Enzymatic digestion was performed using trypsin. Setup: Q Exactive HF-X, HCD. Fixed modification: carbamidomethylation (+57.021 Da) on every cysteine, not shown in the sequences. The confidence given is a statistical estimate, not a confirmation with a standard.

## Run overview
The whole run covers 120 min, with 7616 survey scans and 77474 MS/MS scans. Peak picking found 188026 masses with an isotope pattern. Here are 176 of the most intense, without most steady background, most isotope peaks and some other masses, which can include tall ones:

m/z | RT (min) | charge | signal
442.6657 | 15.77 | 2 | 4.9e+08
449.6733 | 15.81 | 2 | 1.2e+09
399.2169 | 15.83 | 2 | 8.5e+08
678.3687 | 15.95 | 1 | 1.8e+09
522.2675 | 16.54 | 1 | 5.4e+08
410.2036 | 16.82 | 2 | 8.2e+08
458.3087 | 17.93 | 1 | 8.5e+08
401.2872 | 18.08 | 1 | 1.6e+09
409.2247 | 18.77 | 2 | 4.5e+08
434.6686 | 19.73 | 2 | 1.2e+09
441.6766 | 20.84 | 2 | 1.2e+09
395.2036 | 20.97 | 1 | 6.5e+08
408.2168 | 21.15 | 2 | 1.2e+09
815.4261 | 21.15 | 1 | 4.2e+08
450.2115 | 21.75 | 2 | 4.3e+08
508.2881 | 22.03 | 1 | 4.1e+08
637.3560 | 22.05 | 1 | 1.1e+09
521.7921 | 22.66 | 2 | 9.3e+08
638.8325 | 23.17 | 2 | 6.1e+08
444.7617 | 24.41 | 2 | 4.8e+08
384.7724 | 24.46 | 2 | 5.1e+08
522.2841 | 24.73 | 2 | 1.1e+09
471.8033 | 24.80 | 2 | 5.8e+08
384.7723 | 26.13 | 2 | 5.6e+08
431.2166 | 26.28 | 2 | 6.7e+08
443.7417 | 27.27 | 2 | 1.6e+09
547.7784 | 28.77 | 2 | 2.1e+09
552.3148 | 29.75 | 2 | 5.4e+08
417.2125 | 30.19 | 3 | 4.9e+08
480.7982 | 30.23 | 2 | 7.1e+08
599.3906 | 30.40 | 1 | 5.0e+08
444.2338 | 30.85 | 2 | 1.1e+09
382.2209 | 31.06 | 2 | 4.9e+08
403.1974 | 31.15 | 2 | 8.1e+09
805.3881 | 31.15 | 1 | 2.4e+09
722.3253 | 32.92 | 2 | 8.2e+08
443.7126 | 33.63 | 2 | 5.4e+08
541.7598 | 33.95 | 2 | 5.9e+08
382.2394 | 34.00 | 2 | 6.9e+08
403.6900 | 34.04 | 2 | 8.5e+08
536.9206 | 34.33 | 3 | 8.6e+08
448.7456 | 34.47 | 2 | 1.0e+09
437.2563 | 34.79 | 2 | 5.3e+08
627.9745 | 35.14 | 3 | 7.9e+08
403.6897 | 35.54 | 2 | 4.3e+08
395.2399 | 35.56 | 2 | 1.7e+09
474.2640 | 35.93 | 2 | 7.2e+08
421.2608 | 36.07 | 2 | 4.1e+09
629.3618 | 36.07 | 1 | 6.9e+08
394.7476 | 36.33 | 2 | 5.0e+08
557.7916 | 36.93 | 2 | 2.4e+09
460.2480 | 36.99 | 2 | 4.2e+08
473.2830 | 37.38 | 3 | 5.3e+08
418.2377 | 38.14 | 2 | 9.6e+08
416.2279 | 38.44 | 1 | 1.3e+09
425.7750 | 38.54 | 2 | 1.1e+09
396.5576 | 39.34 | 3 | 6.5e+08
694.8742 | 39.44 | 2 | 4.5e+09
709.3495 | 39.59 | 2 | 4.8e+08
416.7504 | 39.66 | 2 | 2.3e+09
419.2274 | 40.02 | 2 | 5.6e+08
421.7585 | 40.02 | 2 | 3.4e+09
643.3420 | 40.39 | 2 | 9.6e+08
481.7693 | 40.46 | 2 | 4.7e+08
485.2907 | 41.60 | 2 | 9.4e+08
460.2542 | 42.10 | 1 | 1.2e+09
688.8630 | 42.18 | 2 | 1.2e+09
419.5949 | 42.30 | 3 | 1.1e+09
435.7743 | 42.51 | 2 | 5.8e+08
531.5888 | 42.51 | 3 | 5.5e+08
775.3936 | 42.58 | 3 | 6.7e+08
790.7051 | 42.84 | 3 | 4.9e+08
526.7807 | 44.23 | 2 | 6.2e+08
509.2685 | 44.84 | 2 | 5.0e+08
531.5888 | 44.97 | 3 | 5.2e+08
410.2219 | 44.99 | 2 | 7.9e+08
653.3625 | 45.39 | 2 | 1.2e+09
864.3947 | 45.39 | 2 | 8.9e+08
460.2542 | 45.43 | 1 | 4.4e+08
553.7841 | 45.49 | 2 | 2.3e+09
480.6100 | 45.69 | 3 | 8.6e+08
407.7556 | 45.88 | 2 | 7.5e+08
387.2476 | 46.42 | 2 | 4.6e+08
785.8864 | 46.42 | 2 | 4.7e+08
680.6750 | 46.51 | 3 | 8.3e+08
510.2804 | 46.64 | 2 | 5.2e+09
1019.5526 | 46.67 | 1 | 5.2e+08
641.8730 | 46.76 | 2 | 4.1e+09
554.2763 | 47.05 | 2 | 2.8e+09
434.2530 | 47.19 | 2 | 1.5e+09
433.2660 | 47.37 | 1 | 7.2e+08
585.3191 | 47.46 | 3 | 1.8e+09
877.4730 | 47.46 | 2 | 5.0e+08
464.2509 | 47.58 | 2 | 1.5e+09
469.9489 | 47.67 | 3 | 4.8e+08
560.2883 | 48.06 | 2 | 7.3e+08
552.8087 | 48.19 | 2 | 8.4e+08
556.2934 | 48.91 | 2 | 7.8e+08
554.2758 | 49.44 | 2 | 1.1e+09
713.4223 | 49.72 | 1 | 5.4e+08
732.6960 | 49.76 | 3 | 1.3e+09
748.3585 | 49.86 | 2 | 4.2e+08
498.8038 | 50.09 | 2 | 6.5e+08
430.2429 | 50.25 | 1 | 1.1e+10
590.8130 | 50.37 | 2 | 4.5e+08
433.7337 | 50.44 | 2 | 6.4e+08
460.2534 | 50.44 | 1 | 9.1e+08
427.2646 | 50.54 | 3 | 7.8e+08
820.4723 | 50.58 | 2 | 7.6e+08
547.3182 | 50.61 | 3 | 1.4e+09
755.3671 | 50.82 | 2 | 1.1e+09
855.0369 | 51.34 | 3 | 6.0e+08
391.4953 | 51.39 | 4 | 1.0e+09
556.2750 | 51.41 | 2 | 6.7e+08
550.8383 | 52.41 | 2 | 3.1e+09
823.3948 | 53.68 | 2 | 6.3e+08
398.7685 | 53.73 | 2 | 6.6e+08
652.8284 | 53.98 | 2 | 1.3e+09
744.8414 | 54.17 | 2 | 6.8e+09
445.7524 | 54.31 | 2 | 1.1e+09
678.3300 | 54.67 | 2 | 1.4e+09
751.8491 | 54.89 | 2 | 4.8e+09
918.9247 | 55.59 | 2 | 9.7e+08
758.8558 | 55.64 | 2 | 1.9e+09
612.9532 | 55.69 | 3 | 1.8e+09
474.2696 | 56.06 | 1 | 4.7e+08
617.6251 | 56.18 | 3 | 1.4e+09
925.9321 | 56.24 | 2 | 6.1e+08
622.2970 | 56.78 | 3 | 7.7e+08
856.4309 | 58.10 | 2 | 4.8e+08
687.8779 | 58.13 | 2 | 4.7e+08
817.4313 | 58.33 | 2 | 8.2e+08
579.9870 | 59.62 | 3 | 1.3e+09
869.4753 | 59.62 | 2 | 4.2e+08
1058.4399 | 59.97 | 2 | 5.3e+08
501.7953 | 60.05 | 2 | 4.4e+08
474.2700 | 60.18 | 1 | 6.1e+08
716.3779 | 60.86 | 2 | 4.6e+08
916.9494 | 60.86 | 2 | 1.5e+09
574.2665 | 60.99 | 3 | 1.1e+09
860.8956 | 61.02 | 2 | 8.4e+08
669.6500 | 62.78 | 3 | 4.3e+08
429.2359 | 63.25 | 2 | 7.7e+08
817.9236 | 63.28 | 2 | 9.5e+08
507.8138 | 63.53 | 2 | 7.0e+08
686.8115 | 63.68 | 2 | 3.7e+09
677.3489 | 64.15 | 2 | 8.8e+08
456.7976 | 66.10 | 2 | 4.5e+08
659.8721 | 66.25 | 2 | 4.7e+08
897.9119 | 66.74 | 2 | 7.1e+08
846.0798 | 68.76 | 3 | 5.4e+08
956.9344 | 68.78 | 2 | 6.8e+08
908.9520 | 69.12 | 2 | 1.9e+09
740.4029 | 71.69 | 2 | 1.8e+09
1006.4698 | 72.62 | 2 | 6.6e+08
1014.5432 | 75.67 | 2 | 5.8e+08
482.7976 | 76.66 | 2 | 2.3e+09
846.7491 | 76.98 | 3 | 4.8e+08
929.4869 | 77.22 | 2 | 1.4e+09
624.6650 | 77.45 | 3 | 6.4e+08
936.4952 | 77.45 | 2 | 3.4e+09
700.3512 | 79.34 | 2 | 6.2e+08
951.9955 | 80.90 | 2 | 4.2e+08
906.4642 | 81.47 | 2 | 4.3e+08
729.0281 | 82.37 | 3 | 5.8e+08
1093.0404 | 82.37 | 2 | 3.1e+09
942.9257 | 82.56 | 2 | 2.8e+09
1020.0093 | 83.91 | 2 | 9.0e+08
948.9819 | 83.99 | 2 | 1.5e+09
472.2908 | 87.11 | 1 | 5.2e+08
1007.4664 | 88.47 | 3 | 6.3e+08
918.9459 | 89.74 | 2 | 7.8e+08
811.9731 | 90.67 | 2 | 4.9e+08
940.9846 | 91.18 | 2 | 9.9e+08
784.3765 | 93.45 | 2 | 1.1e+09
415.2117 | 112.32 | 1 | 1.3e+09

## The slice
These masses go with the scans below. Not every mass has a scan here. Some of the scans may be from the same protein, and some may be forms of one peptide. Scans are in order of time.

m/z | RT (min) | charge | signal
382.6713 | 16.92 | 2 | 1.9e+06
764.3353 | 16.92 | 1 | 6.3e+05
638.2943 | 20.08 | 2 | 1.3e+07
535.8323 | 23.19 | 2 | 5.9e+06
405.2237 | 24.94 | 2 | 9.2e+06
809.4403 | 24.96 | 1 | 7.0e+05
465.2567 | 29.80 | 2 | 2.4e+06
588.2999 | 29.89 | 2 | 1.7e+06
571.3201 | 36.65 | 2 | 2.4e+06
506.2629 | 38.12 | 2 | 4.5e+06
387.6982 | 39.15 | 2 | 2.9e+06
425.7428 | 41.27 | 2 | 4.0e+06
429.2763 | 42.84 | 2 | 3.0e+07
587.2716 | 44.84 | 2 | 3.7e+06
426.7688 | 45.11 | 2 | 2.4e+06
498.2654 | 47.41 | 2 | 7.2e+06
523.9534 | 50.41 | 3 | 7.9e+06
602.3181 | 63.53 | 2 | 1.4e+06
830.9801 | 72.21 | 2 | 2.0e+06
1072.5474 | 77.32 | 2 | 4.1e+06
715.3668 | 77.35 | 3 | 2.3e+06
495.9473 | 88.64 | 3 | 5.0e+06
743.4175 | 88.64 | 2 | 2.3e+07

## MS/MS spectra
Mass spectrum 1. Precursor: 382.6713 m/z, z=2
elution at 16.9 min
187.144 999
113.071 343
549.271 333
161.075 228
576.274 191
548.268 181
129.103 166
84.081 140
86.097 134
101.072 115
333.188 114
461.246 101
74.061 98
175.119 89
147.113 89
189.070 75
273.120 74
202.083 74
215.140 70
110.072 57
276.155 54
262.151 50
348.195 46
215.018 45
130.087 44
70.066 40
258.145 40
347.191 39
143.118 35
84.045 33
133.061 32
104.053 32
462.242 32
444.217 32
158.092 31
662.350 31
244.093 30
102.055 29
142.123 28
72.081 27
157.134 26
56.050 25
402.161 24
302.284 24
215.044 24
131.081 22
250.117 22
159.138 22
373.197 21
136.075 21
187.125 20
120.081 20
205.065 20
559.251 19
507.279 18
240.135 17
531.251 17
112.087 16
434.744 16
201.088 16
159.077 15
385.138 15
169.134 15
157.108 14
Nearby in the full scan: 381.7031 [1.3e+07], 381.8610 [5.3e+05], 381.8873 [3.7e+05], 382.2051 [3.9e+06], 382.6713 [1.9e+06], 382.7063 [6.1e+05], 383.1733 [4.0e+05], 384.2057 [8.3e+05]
Labelled peaks:
m/z 175.119: y1 +R
m/z 262.151: y2 +S
m/z 333.188: y3 +A
m/z 461.246: y4 +Q
m/z 576.274: y5 +D
m/z 189.070: b2 +GM
m/z 157.108: y1-18
m/z 158.092: y1-17
m/z 444.217: y4-17
m/z 559.251: y5-17
m/z 161.075: a2
m/z 84.045: immonium Q-17
m/z 101.072: immonium Q
m/z 104.053: immonium M
m/z 112.087: immonium R-17
Possible sequences:
1. GMDQASR: 0.99

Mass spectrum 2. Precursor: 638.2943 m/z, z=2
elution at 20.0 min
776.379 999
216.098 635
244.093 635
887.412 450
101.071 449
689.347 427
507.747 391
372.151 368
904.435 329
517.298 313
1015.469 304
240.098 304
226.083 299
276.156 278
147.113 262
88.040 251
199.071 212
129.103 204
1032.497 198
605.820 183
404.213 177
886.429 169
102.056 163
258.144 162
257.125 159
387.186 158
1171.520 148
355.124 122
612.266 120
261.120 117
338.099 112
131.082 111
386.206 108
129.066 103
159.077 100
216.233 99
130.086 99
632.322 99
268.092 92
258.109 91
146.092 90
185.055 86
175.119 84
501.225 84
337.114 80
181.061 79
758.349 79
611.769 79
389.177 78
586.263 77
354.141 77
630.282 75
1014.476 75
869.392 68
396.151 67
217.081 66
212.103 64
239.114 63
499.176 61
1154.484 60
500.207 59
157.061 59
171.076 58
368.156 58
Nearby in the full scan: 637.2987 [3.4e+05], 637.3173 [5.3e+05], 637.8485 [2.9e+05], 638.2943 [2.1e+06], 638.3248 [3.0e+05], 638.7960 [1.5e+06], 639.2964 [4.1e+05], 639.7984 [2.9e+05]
Labelled peaks:
m/z 147.113: y1 +K
m/z 276.156: y2 +E
m/z 404.213: y3 +Q
m/z 517.298: y4 +L
m/z 632.322: y5 +D
m/z 689.347: y6 +G
m/z 776.379: y7 +S
m/z 904.435: y8 +Q
m/z 1032.497: y9 +Q
m/z 244.093: b2 +NE
m/z 372.151: b3 +Q
m/z 500.207: b4 +Q
m/z 129.103: y1-18
m/z 130.086: y1-17
m/z 258.144: y2-18
m/z 386.206: y3-18
m/z 387.186: y3-17
m/z 886.429: y8-18
m/z 887.412: y8-17
m/z 1014.476: y9-18
m/z 1015.469: y9-17
m/z 507.747: y9-18^2
m/z 226.083: b2-18
m/z 354.141: b3-18
m/z 355.124: b3-17
m/z 216.098: a2
m/z 240.098: int(EQ-18)
m/z 257.125: int(QQ)
m/z 258.109: int(EQ)
m/z 88.040: immonium D
m/z 101.071: immonium Q
m/z 102.056: immonium E
Possible sequences:
1. NEQQSGDLQEK: 0.99

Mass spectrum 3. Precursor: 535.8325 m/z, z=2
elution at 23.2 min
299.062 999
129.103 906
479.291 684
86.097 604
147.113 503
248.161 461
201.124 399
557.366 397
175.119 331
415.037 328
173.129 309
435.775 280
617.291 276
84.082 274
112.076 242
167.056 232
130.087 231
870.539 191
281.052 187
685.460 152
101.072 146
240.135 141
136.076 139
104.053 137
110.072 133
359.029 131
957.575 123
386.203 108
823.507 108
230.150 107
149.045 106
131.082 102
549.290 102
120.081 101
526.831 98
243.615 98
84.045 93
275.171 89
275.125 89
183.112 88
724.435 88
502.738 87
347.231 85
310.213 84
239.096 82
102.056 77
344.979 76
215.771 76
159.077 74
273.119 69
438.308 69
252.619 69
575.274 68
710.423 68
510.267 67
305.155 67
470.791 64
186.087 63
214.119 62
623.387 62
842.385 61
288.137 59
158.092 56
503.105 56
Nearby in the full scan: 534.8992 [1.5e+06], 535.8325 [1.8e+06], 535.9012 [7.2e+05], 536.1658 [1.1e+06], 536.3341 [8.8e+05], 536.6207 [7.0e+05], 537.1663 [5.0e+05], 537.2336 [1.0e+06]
Labelled peaks:
m/z 147.113: y1 +K
m/z 248.161: y2 +T
m/z 347.231: y3 +V
m/z 557.366: y5 +PL
m/z 685.460: y6 +K
m/z 870.539: y8 +GQ
m/z 435.775: y8^2
m/z 957.575: y9 +S
m/z 479.291: y9^2
m/z 201.124: b2 +LS
m/z 386.203: b4 +GQ
m/z 724.435: b7 +KPL
m/z 823.507: b8 +V
m/z 129.103: y1-18
m/z 130.087: y1-17
m/z 183.112: b2-18
m/z 240.135: b3-18
m/z 173.129: a2
m/z 230.150: a3
m/z 526.831: prec-18^2
m/z 158.092: int(GQ-28)
m/z 186.087: int(GQ)
m/z 273.119: int(SGQ)
m/z 310.213: int(PLV)
m/z 438.308: int(KPLV)
m/z 84.045: immonium Q-17
m/z 84.082: immonium K-17
m/z 86.097: immonium L/I
m/z 101.072: immonium Q
Possible sequences:
1. LSGQKPLVTK: 0.99

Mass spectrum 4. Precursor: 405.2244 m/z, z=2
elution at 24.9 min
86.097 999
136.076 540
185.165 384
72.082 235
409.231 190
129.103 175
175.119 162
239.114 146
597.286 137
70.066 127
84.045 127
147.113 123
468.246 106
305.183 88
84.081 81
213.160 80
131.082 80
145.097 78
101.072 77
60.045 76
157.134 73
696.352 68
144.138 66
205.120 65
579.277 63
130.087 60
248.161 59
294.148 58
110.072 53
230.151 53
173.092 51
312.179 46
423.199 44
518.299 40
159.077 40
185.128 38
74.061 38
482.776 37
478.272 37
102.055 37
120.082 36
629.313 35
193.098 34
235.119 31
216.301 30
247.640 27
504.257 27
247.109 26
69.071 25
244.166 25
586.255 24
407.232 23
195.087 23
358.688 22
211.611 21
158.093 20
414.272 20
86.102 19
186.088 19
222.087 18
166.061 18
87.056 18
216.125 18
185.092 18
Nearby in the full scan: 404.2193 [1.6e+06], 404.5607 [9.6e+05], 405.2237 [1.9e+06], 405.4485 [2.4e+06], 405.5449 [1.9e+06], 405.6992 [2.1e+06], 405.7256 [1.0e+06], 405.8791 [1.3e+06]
Labelled peaks:
m/z 147.113: y1 +K
m/z 248.161: y2 +T
m/z 305.183: y3 +G
m/z 468.246: y4 +Y
m/z 597.286: y5 +E
m/z 696.352: y6 +V
m/z 213.160: b2 +IV
m/z 129.103: y1-18
m/z 130.087: y1-17
m/z 230.151: y2-18
m/z 579.277: y5-18
m/z 185.165: a2
m/z 131.082: int(GT-28)
m/z 159.077: int(GT)
m/z 72.082: immonium V
m/z 74.061: immonium T
m/z 84.045: immonium E-18
m/z 84.081: immonium K-17
m/z 86.097: immonium L/I
m/z 102.055: immonium E
m/z 136.076: immonium Y
Possible sequences:
1. IVEYGTK: 0.99

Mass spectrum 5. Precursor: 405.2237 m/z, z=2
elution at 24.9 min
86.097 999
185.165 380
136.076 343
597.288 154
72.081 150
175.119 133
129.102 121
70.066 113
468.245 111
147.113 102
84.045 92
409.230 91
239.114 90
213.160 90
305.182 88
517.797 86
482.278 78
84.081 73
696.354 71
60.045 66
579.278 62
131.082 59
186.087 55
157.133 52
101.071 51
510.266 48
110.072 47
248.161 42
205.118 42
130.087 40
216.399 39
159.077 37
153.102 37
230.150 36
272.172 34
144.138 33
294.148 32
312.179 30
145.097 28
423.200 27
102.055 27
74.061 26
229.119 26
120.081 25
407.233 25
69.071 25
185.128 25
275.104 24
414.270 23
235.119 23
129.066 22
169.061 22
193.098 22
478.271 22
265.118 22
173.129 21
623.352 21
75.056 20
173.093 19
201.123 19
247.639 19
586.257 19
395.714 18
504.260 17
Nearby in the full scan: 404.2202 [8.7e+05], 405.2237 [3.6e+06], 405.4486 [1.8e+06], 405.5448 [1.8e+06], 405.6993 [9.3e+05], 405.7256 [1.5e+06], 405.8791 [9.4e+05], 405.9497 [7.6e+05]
The same precursor as scan 4 and at about the same time. The peaks in common include scan 4's b2, y1, y2, y3, y4, y5 and y6.
Labelled peaks:
m/z 147.113: y1 +K
m/z 248.161: y2 +T
m/z 305.182: y3 +G
m/z 468.245: y4 +Y
m/z 597.288: y5 +E
m/z 696.354: y6 +V
m/z 213.160: b2 +IV
m/z 129.102: y1-18
m/z 130.087: y1-17
m/z 230.150: y2-18
m/z 579.278: y5-18
m/z 185.165: a2
m/z 131.082: int(GT-28)
m/z 159.077: int(GT)
m/z 201.123: int(VE-28)
m/z 229.119: int(VE)
m/z 72.081: immonium V
m/z 74.061: immonium T
m/z 84.045: immonium E-18
m/z 84.081: immonium K-17
m/z 86.097: immonium L/I
m/z 102.055: immonium E
m/z 136.076: immonium Y
Possible sequences:
1. IVEYGTK: 0.99

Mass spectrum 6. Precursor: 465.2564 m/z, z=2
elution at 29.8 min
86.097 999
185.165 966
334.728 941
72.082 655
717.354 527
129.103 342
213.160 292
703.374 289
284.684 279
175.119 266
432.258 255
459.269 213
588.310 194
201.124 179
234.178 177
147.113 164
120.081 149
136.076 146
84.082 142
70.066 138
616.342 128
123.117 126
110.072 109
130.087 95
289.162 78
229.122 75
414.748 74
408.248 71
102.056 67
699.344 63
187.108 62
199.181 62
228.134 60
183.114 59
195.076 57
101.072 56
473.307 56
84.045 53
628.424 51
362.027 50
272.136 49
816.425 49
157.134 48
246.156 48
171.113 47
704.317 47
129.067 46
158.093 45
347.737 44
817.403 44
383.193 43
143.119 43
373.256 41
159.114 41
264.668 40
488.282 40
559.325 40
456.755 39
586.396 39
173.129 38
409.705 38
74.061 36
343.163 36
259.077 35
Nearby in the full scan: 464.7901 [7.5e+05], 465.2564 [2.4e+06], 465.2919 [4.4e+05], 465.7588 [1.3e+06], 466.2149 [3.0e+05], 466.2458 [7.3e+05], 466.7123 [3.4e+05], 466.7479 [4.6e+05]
Labelled peaks:
m/z 175.119: y1 +R
m/z 289.162: y2 +N
m/z 459.269: y4 +GI
m/z 588.310: y5 +E
m/z 717.354: y6 +E
m/z 816.425: y7 +V
m/z 213.160: b2 +LV
m/z 158.093: y1-17
m/z 272.136: y2-17
m/z 699.344: y6-18
m/z 185.165: a2
m/z 143.119: int(GI-28)
m/z 171.113: int(GI)
m/z 228.134: int(IN)
m/z 72.082: immonium V
m/z 84.045: immonium E-18
m/z 86.097: immonium L/I
m/z 102.056: immonium E
Possible sequences:
1. LVEEGINR: 0.99

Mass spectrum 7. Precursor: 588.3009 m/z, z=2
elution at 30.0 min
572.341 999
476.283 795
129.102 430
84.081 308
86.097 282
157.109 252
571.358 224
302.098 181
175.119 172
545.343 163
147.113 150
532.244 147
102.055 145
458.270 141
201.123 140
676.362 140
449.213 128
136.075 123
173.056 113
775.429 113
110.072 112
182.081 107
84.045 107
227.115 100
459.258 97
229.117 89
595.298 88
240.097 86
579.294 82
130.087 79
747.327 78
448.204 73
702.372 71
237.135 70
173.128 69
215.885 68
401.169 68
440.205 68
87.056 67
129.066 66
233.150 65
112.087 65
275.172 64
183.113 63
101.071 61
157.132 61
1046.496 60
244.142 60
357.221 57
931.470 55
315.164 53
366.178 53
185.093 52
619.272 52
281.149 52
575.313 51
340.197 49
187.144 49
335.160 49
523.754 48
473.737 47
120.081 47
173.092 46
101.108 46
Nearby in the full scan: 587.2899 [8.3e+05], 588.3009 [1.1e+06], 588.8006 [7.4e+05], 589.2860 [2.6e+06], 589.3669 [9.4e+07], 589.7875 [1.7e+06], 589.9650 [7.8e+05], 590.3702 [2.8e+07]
Labelled peaks:
m/z 147.113: y1 +K
m/z 275.172: y3 +AG
m/z 575.313: y7
m/z 676.362: y8 +T
m/z 775.429: y9 +V
m/z 173.056: b2 +GD
m/z 302.098: b3 +E
m/z 401.169: b4 +V
m/z 129.102: y1-18
m/z 130.087: y1-17
m/z 579.294: prec-18^2
m/z 84.045: immonium E-18
m/z 84.081: immonium K-17
m/z 101.108: immonium K
m/z 102.055: immonium E
Possible sequences:
1. GDEVVTSGGVAGK: 0.90

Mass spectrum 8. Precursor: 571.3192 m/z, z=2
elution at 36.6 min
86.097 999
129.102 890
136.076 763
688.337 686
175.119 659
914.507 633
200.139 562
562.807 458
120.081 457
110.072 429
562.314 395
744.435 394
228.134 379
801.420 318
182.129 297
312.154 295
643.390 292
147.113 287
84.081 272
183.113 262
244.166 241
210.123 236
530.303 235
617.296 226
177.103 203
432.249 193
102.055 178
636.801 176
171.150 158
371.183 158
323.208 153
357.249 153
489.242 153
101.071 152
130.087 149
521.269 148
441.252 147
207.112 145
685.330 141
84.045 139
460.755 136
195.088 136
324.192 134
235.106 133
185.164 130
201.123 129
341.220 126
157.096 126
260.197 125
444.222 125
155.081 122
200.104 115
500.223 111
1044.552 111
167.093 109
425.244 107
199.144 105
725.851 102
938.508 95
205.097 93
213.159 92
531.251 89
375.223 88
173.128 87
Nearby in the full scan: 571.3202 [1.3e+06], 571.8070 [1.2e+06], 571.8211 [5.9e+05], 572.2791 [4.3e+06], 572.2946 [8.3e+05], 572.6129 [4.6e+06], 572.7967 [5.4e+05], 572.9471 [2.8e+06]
Labelled peaks:
m/z 175.119: y1 +R
m/z 489.242: y4 +ANE
m/z 617.296: y5 +Q
m/z 688.337: y6 +A
m/z 801.420: y7 +L
m/z 914.507: y8 +L
m/z 228.134: b2 +QV
m/z 341.220: b3 +L
m/z 210.123: b2-18
m/z 323.208: b3-18
m/z 324.192: b3-17
m/z 101.071: a1
m/z 200.139: a2
m/z 562.314: prec-18^2
m/z 562.807: prec-17^2
m/z 84.045: immonium E-18
m/z 86.097: immonium L/I
m/z 102.055: immonium E
Possible sequences:
1. QVLLAQANER: 0.99

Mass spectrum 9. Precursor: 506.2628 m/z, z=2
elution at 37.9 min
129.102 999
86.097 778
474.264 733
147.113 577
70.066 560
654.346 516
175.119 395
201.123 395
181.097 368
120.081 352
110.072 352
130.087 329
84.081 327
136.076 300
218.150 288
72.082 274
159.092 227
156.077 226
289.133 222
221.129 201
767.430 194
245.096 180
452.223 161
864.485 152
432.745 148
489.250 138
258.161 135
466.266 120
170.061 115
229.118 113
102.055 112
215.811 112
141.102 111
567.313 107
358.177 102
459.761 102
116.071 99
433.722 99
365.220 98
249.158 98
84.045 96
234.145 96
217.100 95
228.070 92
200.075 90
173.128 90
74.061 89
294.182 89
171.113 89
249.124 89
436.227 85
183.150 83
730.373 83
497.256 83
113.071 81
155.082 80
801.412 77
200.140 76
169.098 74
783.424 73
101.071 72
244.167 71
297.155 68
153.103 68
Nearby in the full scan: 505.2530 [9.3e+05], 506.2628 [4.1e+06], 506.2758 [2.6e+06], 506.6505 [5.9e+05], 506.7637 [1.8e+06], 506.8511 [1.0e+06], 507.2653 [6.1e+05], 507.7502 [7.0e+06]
Labelled peaks:
m/z 147.113: y1 +K
m/z 218.150: y2 +A
m/z 365.220: y3 +F
m/z 466.266: y4 +T
m/z 567.313: y5 +T
m/z 654.346: y6 +S
m/z 767.430: y7 +L
m/z 864.485: y8 +P
m/z 432.745: y8^2
m/z 245.096: b2 +M[Oxidation]P
m/z 358.177: b3 +L
m/z 129.102: y1-18
m/z 130.087: y1-17
m/z 200.140: y2-18
m/z 201.123: y2-17
m/z 181.097: b2-64
m/z 294.182: b3-64
m/z 730.373: b7-64
m/z 801.412: b8-64
m/z 217.100: a2
m/z 474.264: prec-64^2
m/z 497.256: prec-18^2
m/z 70.066: immonium P
m/z 74.061: immonium T
m/z 84.081: immonium K-17
m/z 86.097: immonium L/I
m/z 120.081: immonium F
Possible sequences:
1. M[Oxidation]PLSTTFAK: 0.99

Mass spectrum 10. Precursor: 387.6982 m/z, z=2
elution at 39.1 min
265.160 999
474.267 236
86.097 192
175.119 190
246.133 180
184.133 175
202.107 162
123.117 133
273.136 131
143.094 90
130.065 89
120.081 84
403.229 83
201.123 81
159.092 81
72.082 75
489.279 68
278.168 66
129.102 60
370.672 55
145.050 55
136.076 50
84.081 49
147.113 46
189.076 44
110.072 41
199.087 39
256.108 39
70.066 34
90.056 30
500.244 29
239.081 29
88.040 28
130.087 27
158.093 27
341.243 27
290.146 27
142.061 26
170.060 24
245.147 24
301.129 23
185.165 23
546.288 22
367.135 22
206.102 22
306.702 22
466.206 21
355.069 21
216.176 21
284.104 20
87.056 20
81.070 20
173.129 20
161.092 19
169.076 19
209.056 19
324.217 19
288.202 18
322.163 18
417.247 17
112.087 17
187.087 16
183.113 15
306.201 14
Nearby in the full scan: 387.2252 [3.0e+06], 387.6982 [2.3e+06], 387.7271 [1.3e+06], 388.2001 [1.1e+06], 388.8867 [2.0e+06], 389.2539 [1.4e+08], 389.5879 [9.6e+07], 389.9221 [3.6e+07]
Labelled peaks: none made
Possible sequences: unknown

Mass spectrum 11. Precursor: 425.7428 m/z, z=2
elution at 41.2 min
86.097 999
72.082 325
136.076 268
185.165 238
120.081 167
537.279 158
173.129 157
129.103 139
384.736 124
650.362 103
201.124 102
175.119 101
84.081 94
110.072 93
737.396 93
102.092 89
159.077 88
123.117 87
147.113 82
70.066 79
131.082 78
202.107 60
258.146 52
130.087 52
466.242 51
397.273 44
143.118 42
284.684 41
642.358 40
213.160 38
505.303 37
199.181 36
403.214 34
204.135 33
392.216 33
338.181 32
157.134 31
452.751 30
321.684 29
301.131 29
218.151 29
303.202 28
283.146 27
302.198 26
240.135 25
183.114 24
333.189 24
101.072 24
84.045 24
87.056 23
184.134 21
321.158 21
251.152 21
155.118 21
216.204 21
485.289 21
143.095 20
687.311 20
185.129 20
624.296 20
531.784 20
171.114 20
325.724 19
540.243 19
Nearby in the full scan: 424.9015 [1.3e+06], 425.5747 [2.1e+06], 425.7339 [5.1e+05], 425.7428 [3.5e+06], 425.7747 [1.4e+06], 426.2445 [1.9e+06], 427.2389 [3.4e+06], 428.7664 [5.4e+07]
Labelled peaks:
m/z 175.119: y1 +R
m/z 338.181: y2 +Y
m/z 466.242: y3 +Q
m/z 537.279: y4 +A
m/z 650.362: y5 +L
m/z 737.396: y6 +S
m/z 201.124: b2 +LS
m/z 321.158: y2-17
m/z 183.114: b2-18
m/z 173.129: a2
m/z 157.134: int(LA-28)
m/z 185.129: int(LA)
m/z 84.045: immonium Q-17
m/z 86.097: immonium L/I
m/z 101.072: immonium Q
m/z 136.076: immonium Y
Possible sequences:
1. LSLAQYR: 0.99

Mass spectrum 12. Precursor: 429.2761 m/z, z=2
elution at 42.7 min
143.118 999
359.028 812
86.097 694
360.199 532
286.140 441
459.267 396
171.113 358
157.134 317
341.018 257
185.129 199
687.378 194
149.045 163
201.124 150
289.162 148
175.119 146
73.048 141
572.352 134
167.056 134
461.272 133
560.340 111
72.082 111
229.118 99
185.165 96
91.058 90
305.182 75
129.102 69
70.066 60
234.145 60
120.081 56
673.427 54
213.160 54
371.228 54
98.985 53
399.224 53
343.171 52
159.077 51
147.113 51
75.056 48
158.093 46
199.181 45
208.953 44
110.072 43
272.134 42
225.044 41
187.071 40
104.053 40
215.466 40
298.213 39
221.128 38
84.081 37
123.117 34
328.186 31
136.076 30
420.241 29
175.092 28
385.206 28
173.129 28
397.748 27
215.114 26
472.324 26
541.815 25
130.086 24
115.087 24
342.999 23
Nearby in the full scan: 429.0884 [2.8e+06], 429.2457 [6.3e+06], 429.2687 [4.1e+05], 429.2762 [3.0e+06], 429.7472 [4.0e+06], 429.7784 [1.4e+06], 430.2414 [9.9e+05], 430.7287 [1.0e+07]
Labelled peaks:
m/z 147.113: y1 +K
m/z 234.145: y2 +S
m/z 305.182: y3 +A
m/z 461.272: y5 +GV
m/z 560.340: y6 +V
m/z 673.427: y7 +I
m/z 185.129: b2 +AL
m/z 298.213: b3 +I
m/z 129.102: y1-18
m/z 130.086: y1-17
m/z 157.134: a2
m/z 72.082: immonium V
m/z 84.081: immonium K-17
m/z 86.097: immonium L/I
Possible sequences:
1. ALIVGVASK: 0.99

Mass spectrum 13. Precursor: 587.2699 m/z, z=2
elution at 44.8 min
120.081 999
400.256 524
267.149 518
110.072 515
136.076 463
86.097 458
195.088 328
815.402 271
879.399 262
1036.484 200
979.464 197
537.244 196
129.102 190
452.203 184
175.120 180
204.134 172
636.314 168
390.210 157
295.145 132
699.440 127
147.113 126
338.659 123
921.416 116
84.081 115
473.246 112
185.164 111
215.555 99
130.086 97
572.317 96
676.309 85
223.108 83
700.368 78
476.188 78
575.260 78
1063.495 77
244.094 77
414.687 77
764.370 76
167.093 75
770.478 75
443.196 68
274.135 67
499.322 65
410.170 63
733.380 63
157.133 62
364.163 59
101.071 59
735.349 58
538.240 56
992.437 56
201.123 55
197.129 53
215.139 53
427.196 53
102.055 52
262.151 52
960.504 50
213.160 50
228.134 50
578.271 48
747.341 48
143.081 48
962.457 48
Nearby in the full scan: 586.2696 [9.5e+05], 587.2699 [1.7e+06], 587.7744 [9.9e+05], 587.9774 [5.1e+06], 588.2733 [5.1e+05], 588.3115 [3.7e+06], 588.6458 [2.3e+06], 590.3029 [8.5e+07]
Labelled peaks:
m/z 175.120: y1 +R
m/z 262.151: y2 +S
m/z 390.210: y4 +GA
m/z 537.244: y5 +M[Oxidation]
m/z 636.314: y6 +V
m/z 764.370: y7 +Q
m/z 879.399: y8 +D
m/z 295.145: b2 +FF
m/z 410.170: b3 +D
m/z 473.246: y5-64
m/z 572.317: y6-64
m/z 747.341: y7-17
m/z 815.402: y8-64
m/z 267.149: a2
m/z 578.271: prec-18^2
m/z 101.071: immonium Q
m/z 120.081: immonium F
Possible sequences:
1. FFDQVM[Oxidation]GASR: 0.99

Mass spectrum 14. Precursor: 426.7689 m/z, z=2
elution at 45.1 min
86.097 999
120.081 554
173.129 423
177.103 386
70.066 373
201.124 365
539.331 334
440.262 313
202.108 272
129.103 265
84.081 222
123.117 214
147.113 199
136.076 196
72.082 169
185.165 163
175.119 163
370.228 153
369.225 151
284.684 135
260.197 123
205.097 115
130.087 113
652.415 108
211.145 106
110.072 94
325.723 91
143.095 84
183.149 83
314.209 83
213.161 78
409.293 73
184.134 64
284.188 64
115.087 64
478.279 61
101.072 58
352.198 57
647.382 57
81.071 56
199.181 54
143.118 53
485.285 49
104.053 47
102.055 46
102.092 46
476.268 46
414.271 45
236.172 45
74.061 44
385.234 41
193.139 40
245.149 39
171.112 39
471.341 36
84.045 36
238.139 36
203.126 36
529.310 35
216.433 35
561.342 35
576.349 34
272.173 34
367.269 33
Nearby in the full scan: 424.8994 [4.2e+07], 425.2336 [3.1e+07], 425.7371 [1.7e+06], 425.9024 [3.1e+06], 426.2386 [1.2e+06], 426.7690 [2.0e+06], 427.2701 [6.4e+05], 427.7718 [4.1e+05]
Labelled peaks:
m/z 175.119: y1 +R
m/z 272.173: y2 +P
m/z 369.225: y3 +P
m/z 440.262: y4 +A
m/z 539.331: y5 +V
m/z 652.415: y6 +I
m/z 201.124: b2 +SL
m/z 314.209: b3 +I
m/z 352.198: y3-17
m/z 173.129: a2
m/z 143.118: int(VA-28)
m/z 171.112: int(VA)
m/z 185.165: int(IV-28)
m/z 213.161: int(IV)
m/z 70.066: immonium P
m/z 72.082: immonium V
m/z 86.097: immonium L/I
Possible sequences:
1. SLIVAPPR: 0.99

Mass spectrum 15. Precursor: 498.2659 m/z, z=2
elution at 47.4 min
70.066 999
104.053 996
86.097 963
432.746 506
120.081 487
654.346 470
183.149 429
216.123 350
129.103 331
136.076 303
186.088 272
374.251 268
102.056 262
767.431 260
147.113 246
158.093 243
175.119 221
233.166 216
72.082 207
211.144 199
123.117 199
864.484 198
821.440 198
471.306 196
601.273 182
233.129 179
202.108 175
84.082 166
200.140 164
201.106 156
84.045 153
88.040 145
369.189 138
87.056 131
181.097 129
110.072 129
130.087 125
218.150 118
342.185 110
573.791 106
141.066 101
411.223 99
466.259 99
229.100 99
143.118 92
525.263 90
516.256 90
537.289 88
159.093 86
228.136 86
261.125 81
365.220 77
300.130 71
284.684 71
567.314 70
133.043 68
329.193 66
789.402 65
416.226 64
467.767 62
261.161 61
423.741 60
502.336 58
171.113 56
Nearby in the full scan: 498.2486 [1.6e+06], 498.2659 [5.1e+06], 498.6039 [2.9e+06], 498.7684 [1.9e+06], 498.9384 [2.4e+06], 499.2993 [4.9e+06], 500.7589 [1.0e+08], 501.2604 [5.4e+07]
Compared with scan 9, the neutral mass is about 15.99 Da lighter. Shared peaks include that scan's y1, y2, y3, y5, y6, y7, y8 and y8^2. Moved by the same mass: that scan's b2 to 229.100, b3 to 342.185.
Labelled peaks:
m/z 147.113: y1 +K
m/z 218.150: y2 +A
m/z 365.220: y3 +F
m/z 567.314: y5 +TT
m/z 654.346: y6 +S
m/z 767.431: y7 +L
m/z 864.484: y8 +P
m/z 432.746: y8^2
m/z 229.100: b2 +MP
m/z 342.185: b3 +L
m/z 129.103: y1-18
m/z 130.087: y1-17
m/z 200.140: y2-18
m/z 423.741: y8-18^2
m/z 201.106: a2
m/z 183.149: int(PL-28)
m/z 211.144: int(PL)
m/z 70.066: immonium P
m/z 84.082: immonium K-17
m/z 86.097: immonium L/I
m/z 104.053: immonium M
m/z 120.081: immonium F
Possible sequences:
1. MPLSTTFAK: 0.99

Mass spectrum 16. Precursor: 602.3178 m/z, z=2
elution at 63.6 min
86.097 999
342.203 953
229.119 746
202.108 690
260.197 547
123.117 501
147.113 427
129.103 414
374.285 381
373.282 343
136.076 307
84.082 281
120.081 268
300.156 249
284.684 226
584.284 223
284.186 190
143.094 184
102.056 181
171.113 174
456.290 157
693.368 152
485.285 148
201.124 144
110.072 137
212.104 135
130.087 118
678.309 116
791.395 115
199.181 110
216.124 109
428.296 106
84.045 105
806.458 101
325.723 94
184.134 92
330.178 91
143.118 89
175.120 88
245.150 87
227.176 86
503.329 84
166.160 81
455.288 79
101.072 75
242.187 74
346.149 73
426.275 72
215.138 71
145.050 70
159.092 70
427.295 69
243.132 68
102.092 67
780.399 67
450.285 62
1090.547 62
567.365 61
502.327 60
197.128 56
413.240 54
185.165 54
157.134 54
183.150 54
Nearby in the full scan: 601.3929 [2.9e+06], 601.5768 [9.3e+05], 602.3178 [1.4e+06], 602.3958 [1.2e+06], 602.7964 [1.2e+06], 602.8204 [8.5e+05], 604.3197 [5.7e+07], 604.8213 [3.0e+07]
Labelled peaks:
m/z 147.113: y1 +K
m/z 678.309: y6
m/z 791.395: y7 +I
m/z 1090.547: y10 +GEI
m/z 171.113: b2 +IG
m/z 300.156: b3 +E
m/z 413.240: b4 +I
m/z 129.103: y1-18
m/z 130.087: y1-17
m/z 143.118: a2
m/z 84.045: immonium E-18
m/z 84.082: immonium K-17
m/z 86.097: immonium L/I
m/z 102.056: immonium E
Possible sequences:
1. IGEIIAEAMEK: 0.99

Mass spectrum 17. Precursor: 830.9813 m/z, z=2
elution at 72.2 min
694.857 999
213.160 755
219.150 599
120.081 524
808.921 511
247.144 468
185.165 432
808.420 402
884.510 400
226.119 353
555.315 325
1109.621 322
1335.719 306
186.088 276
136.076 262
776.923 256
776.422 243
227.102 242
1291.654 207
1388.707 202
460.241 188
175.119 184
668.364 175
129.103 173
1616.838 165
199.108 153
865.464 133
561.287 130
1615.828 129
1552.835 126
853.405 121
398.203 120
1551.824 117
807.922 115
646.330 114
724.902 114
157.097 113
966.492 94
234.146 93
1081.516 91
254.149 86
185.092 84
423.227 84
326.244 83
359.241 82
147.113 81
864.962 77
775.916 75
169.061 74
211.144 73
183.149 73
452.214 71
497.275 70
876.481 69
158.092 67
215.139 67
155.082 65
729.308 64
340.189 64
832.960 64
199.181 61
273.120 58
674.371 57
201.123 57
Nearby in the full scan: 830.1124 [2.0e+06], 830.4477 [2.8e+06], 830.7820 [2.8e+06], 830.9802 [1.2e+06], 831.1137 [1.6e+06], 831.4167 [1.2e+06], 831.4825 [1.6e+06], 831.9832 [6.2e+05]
Labelled peaks:
m/z 147.113: y1 +K
m/z 234.146: y2 +S
m/z 460.241: y4 +PE
m/z 561.287: y5 +T
m/z 674.371: y6 +L
m/z 884.510: y8 +PL
m/z 1109.621: y10 +PQ
m/z 555.315: y10^2
m/z 1335.719: y12 +PE
m/z 668.364: y12^2
m/z 724.902: y13^2 +L
m/z 213.160: b2 +VI
m/z 326.244: b3 +L
m/z 129.103: y1-18
m/z 185.165: a2
m/z 340.189: int(LPE)
m/z 452.214: int(PEPQ)
Possible sequences:
1. VILPEPQPLLTPESK: 0.99
Apparently also in the isolation window: NASPPLDLSEYDALR [z=2] - y1 175.119, b2 186.088, b3 273.120, y3 359.241, b8 808.420, y7 853.405, y8 966.492, y9 1081.516, y11 1291.654, y12 1388.707

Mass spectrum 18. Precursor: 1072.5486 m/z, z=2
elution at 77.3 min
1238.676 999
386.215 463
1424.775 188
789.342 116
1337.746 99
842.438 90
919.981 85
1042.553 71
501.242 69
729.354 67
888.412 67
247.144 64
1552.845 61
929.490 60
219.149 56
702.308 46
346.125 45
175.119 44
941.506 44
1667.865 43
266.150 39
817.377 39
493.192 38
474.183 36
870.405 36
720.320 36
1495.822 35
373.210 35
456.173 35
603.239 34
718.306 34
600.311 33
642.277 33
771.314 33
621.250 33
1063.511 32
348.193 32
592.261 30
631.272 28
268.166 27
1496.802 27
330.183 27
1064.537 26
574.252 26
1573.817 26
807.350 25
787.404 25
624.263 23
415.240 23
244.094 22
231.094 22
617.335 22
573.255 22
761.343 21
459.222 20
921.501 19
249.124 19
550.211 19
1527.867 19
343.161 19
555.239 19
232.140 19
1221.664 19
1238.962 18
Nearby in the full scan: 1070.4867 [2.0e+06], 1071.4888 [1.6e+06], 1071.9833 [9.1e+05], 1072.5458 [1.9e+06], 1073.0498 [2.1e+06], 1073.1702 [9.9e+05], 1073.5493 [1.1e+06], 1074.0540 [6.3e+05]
Labelled peaks:
m/z 175.119: y1 +R
m/z 386.215: y3 +PN
m/z 501.242: y4 +D
m/z 600.311: y5 +V
m/z 729.354: y6 +E
m/z 842.438: y7 +I
m/z 941.506: y8 +V
m/z 1042.553: y9 +T
m/z 1238.676: y11 +PV
m/z 1337.746: y12 +V
m/z 1424.775: y13 +S
m/z 1495.822: y14 +A
m/z 1552.845: y15 +G
m/z 1667.865: y16 +D
m/z 247.144: b2 +VF
m/z 348.193: b3 +T
m/z 592.261: b5 +ED
m/z 720.320: b7 +GA
m/z 807.350: b8 +S
m/z 330.183: b3-18
m/z 459.222: b4-18
m/z 574.252: b5-18
m/z 631.272: b6-18
m/z 702.308: b7-18
m/z 789.342: b8-18
m/z 888.412: b9-18
m/z 219.149: a2
m/z 244.094: int(DGA)
m/z 249.124: int(FT)
m/z 346.125: int(TED)
m/z 493.192: int(FTED)
Possible sequences:
1. VFTEDGASVPVTVIEVDPNR: 0.99

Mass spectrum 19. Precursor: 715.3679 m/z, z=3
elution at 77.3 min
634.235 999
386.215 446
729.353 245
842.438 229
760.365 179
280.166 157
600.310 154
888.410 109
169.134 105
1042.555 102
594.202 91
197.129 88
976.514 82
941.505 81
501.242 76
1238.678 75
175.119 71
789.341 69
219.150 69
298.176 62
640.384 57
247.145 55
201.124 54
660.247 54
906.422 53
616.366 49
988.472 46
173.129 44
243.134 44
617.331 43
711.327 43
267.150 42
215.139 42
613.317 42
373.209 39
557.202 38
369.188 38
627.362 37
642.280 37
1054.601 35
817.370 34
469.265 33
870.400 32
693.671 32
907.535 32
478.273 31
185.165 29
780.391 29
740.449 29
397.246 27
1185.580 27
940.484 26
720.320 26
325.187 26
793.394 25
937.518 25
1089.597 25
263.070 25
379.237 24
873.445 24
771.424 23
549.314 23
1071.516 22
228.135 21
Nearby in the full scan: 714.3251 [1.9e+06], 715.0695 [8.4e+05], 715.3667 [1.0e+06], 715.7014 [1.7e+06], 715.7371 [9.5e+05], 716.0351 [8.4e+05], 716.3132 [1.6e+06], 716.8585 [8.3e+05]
Same neutral mass as scan 18, in a different charge state and at about the same time. Shared peaks include that scan's y3, y4, y5, y6, y7, y8, y9 and y11.
Labelled peaks:
m/z 175.119: y1 +R
m/z 386.215: y3 +PN
m/z 501.242: y4 +D
m/z 600.310: y5 +V
m/z 729.353: y6 +E
m/z 842.438: y7 +I
m/z 941.505: y8 +V
m/z 1042.555: y9 +T
m/z 1238.678: y11 +PV
m/z 247.145: b2 +VF
m/z 720.320: b7
m/z 906.422: b9 +SV
m/z 369.188: y3-17
m/z 789.341: b8-18
m/z 888.410: b9-18
m/z 1185.580: b12-18
m/z 219.150: a2
m/z 280.166: int(PVT-18)
m/z 298.176: int(PVT)
m/z 397.246: int(VPVT)
Possible sequences:
1. VFTEDGASVPVTVIEVDPNR: 0.99

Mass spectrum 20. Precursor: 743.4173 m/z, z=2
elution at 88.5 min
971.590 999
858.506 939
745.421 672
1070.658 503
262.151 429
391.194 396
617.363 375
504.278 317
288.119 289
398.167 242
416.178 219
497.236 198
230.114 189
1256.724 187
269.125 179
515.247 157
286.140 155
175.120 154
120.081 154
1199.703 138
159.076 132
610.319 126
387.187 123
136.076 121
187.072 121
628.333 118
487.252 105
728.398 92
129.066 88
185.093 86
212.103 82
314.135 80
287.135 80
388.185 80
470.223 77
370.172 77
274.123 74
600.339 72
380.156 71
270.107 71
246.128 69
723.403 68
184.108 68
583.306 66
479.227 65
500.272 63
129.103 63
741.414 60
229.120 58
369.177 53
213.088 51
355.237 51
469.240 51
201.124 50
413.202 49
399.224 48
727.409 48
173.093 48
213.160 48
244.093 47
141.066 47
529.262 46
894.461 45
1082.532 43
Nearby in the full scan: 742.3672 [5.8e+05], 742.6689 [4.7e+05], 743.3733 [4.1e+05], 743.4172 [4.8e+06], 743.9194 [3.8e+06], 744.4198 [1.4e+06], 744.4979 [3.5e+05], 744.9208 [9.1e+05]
Labelled peaks:
m/z 175.120: y1 +R
m/z 262.151: y2 +S
m/z 391.194: y3 +E
m/z 504.278: y4 +L
m/z 617.363: y5 +L
m/z 745.421: y6 +Q
m/z 858.506: y7 +L
m/z 971.590: y8 +L
m/z 1070.658: y9 +V
m/z 1199.703: y10 +E
m/z 1256.724: y11 +G
m/z 129.066: b2 +GA
m/z 230.114: b3 +T
m/z 287.135: b4 +G
m/z 416.178: b5 +E
m/z 515.247: b6 +V
m/z 628.333: b7 +L
m/z 741.414: b8 +L
m/z 487.252: y4-17
m/z 600.339: y5-17
m/z 727.409: y6-18
m/z 728.398: y6-17
m/z 212.103: b3-18
m/z 269.125: b4-18
m/z 398.167: b5-18
m/z 497.236: b6-18
m/z 610.319: b7-18
m/z 723.403: b8-18
m/z 388.185: a5
m/z 141.066: int(TG-18)
m/z 159.076: int(TG)
m/z 173.093: int(AT)
m/z 187.072: int(GE)
m/z 201.124: int(EV-28)
m/z 213.160: int(VL)
m/z 229.120: int(EV)
m/z 270.107: int(TGE-18)
m/z 286.140: int(GEV)
m/z 288.119: int(TGE)
m/z 355.237: int(LLQ)
m/z 387.187: int(TGEV)
m/z 399.224: int(GEVL)
Possible sequences:
1. GATGEVLLQLLESR: 0.99

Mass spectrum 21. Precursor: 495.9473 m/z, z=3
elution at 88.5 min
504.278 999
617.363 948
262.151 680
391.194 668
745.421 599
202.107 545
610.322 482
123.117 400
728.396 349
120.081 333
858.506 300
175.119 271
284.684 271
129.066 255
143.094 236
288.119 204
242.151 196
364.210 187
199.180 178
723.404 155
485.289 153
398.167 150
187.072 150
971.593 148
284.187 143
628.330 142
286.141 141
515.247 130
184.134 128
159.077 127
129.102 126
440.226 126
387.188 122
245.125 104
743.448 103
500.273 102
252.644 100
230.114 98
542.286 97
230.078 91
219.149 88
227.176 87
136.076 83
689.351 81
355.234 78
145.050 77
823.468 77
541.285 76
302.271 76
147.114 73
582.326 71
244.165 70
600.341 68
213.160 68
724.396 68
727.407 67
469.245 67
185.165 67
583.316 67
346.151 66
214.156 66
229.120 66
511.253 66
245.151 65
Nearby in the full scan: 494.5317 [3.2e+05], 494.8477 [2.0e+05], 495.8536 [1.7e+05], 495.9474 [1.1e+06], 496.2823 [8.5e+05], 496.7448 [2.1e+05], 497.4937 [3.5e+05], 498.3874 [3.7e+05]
The same neutral mass as scan 20, at another charge and at about the same time. Shared peaks include scan 20's y1, y2, y3, y4, y5, y6, y7 and y8.
Labelled peaks:
m/z 175.119: y1 +R
m/z 262.151: y2 +S
m/z 391.194: y3 +E
m/z 504.278: y4 +L
m/z 252.644: y4^2
m/z 617.363: y5 +L
m/z 745.421: y6 +Q
m/z 858.506: y7 +L
m/z 971.593: y8 +L
m/z 129.066: b2 +GA
m/z 230.114: b3 +T
m/z 515.247: b6 +GEV
m/z 628.330: b7 +L
m/z 245.125: y2-17
m/z 600.341: y5-17
m/z 727.407: y6-18
m/z 728.396: y6-17
m/z 364.210: y6-18^2
m/z 398.167: b5-18
m/z 610.322: b7-18
m/z 723.404: b8-18
m/z 159.077: int(TG)
m/z 185.165: int(VL-28)
m/z 187.072: int(GE)
m/z 199.180: int(LL-28)
m/z 213.160: int(VL)
m/z 214.156: int(LQ-28)
m/z 227.176: int(LL)
m/z 229.120: int(EV)
m/z 242.151: int(LQ)
m/z 286.141: int(GEV)
m/z 288.119: int(TGE)
m/z 355.234: int(LLQ)
m/z 387.188: int(TGEV)
Possible sequences:
1. GATGEVLLQLLESR: 0.99

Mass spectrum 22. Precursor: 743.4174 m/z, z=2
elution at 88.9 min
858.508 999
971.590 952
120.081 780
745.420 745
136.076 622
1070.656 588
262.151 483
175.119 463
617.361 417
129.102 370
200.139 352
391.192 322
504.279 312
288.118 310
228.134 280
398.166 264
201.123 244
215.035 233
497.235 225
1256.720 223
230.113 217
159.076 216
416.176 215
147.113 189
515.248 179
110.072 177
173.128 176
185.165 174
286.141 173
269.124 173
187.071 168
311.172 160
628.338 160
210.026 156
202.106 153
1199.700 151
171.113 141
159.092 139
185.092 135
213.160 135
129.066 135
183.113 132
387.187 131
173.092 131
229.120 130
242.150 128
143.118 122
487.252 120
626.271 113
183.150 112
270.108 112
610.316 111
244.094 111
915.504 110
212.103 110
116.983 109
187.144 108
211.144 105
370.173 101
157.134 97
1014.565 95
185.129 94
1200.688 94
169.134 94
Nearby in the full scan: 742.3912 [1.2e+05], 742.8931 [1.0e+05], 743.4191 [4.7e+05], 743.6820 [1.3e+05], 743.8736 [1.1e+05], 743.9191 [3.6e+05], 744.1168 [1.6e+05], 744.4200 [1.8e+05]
Same neutral mass as scan 21, in a different charge state and at about the same time. Shared peaks include scan 21's y1, y2, y3, y4, y5, y6, y7 and y8.
Labelled peaks:
m/z 175.119: y1 +R
m/z 262.151: y2 +S
m/z 391.192: y3 +E
m/z 504.279: y4 +L
m/z 617.361: y5 +L
m/z 745.420: y6 +Q
m/z 858.508: y7 +L
m/z 971.590: y8 +L
m/z 1070.656: y9 +V
m/z 1199.700: y10 +E
m/z 1256.720: y11 +G
m/z 129.066: b2 +GA
m/z 230.113: b3 +T
m/z 416.176: b5 +GE
m/z 515.248: b6 +V
m/z 628.338: b7 +L
m/z 487.252: y4-17
m/z 212.103: b3-18
m/z 269.124: b4-18
m/z 398.166: b5-18
m/z 497.235: b6-18
m/z 610.316: b7-18
m/z 159.076: int(TG)
m/z 173.092: int(AT)
m/z 185.165: int(VL-28)
m/z 187.071: int(GE)
m/z 201.123: int(EV-28)
m/z 213.160: int(VL)
m/z 229.120: int(EV)
m/z 242.150: int(LQ)
m/z 270.108: int(TGE-18)
m/z 286.141: int(GEV)
m/z 288.118: int(TGE)
m/z 387.187: int(TGEV)
Possible sequences:
1. GATGEVLLQLLESR: 0.99

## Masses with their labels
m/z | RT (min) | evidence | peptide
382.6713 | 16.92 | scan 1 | GMDQASR
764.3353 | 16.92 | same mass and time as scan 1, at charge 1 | GMDQASR
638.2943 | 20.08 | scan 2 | NEQQSGDLQEK
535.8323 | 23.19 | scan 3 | LSGQKPLVTK
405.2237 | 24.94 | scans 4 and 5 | IVEYGTK
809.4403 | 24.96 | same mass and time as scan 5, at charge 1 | IVEYGTK
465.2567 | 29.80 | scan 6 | LVEEGINR
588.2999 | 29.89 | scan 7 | GDEVVTSGGVAGK
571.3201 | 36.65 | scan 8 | QVLLAQANER
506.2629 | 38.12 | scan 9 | M[Oxidation]PLSTTFAK
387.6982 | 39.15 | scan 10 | unknown
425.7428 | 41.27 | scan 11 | LSLAQYR
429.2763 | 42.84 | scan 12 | ALIVGVASK
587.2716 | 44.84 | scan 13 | FFDQVM[Oxidation]GASR
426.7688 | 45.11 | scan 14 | SLIVAPPR
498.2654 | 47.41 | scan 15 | MPLSTTFAK
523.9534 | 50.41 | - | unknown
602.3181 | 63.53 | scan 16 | IGEIIAEAMEK
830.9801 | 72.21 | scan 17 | VILPEPQPLLTPESK
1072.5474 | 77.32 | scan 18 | VFTEDGASVPVTVIEVDPNR
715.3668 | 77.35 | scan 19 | VFTEDGASVPVTVIEVDPNR
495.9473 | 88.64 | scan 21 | GATGEVLLQLLESR
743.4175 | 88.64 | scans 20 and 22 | GATGEVLLQLLESR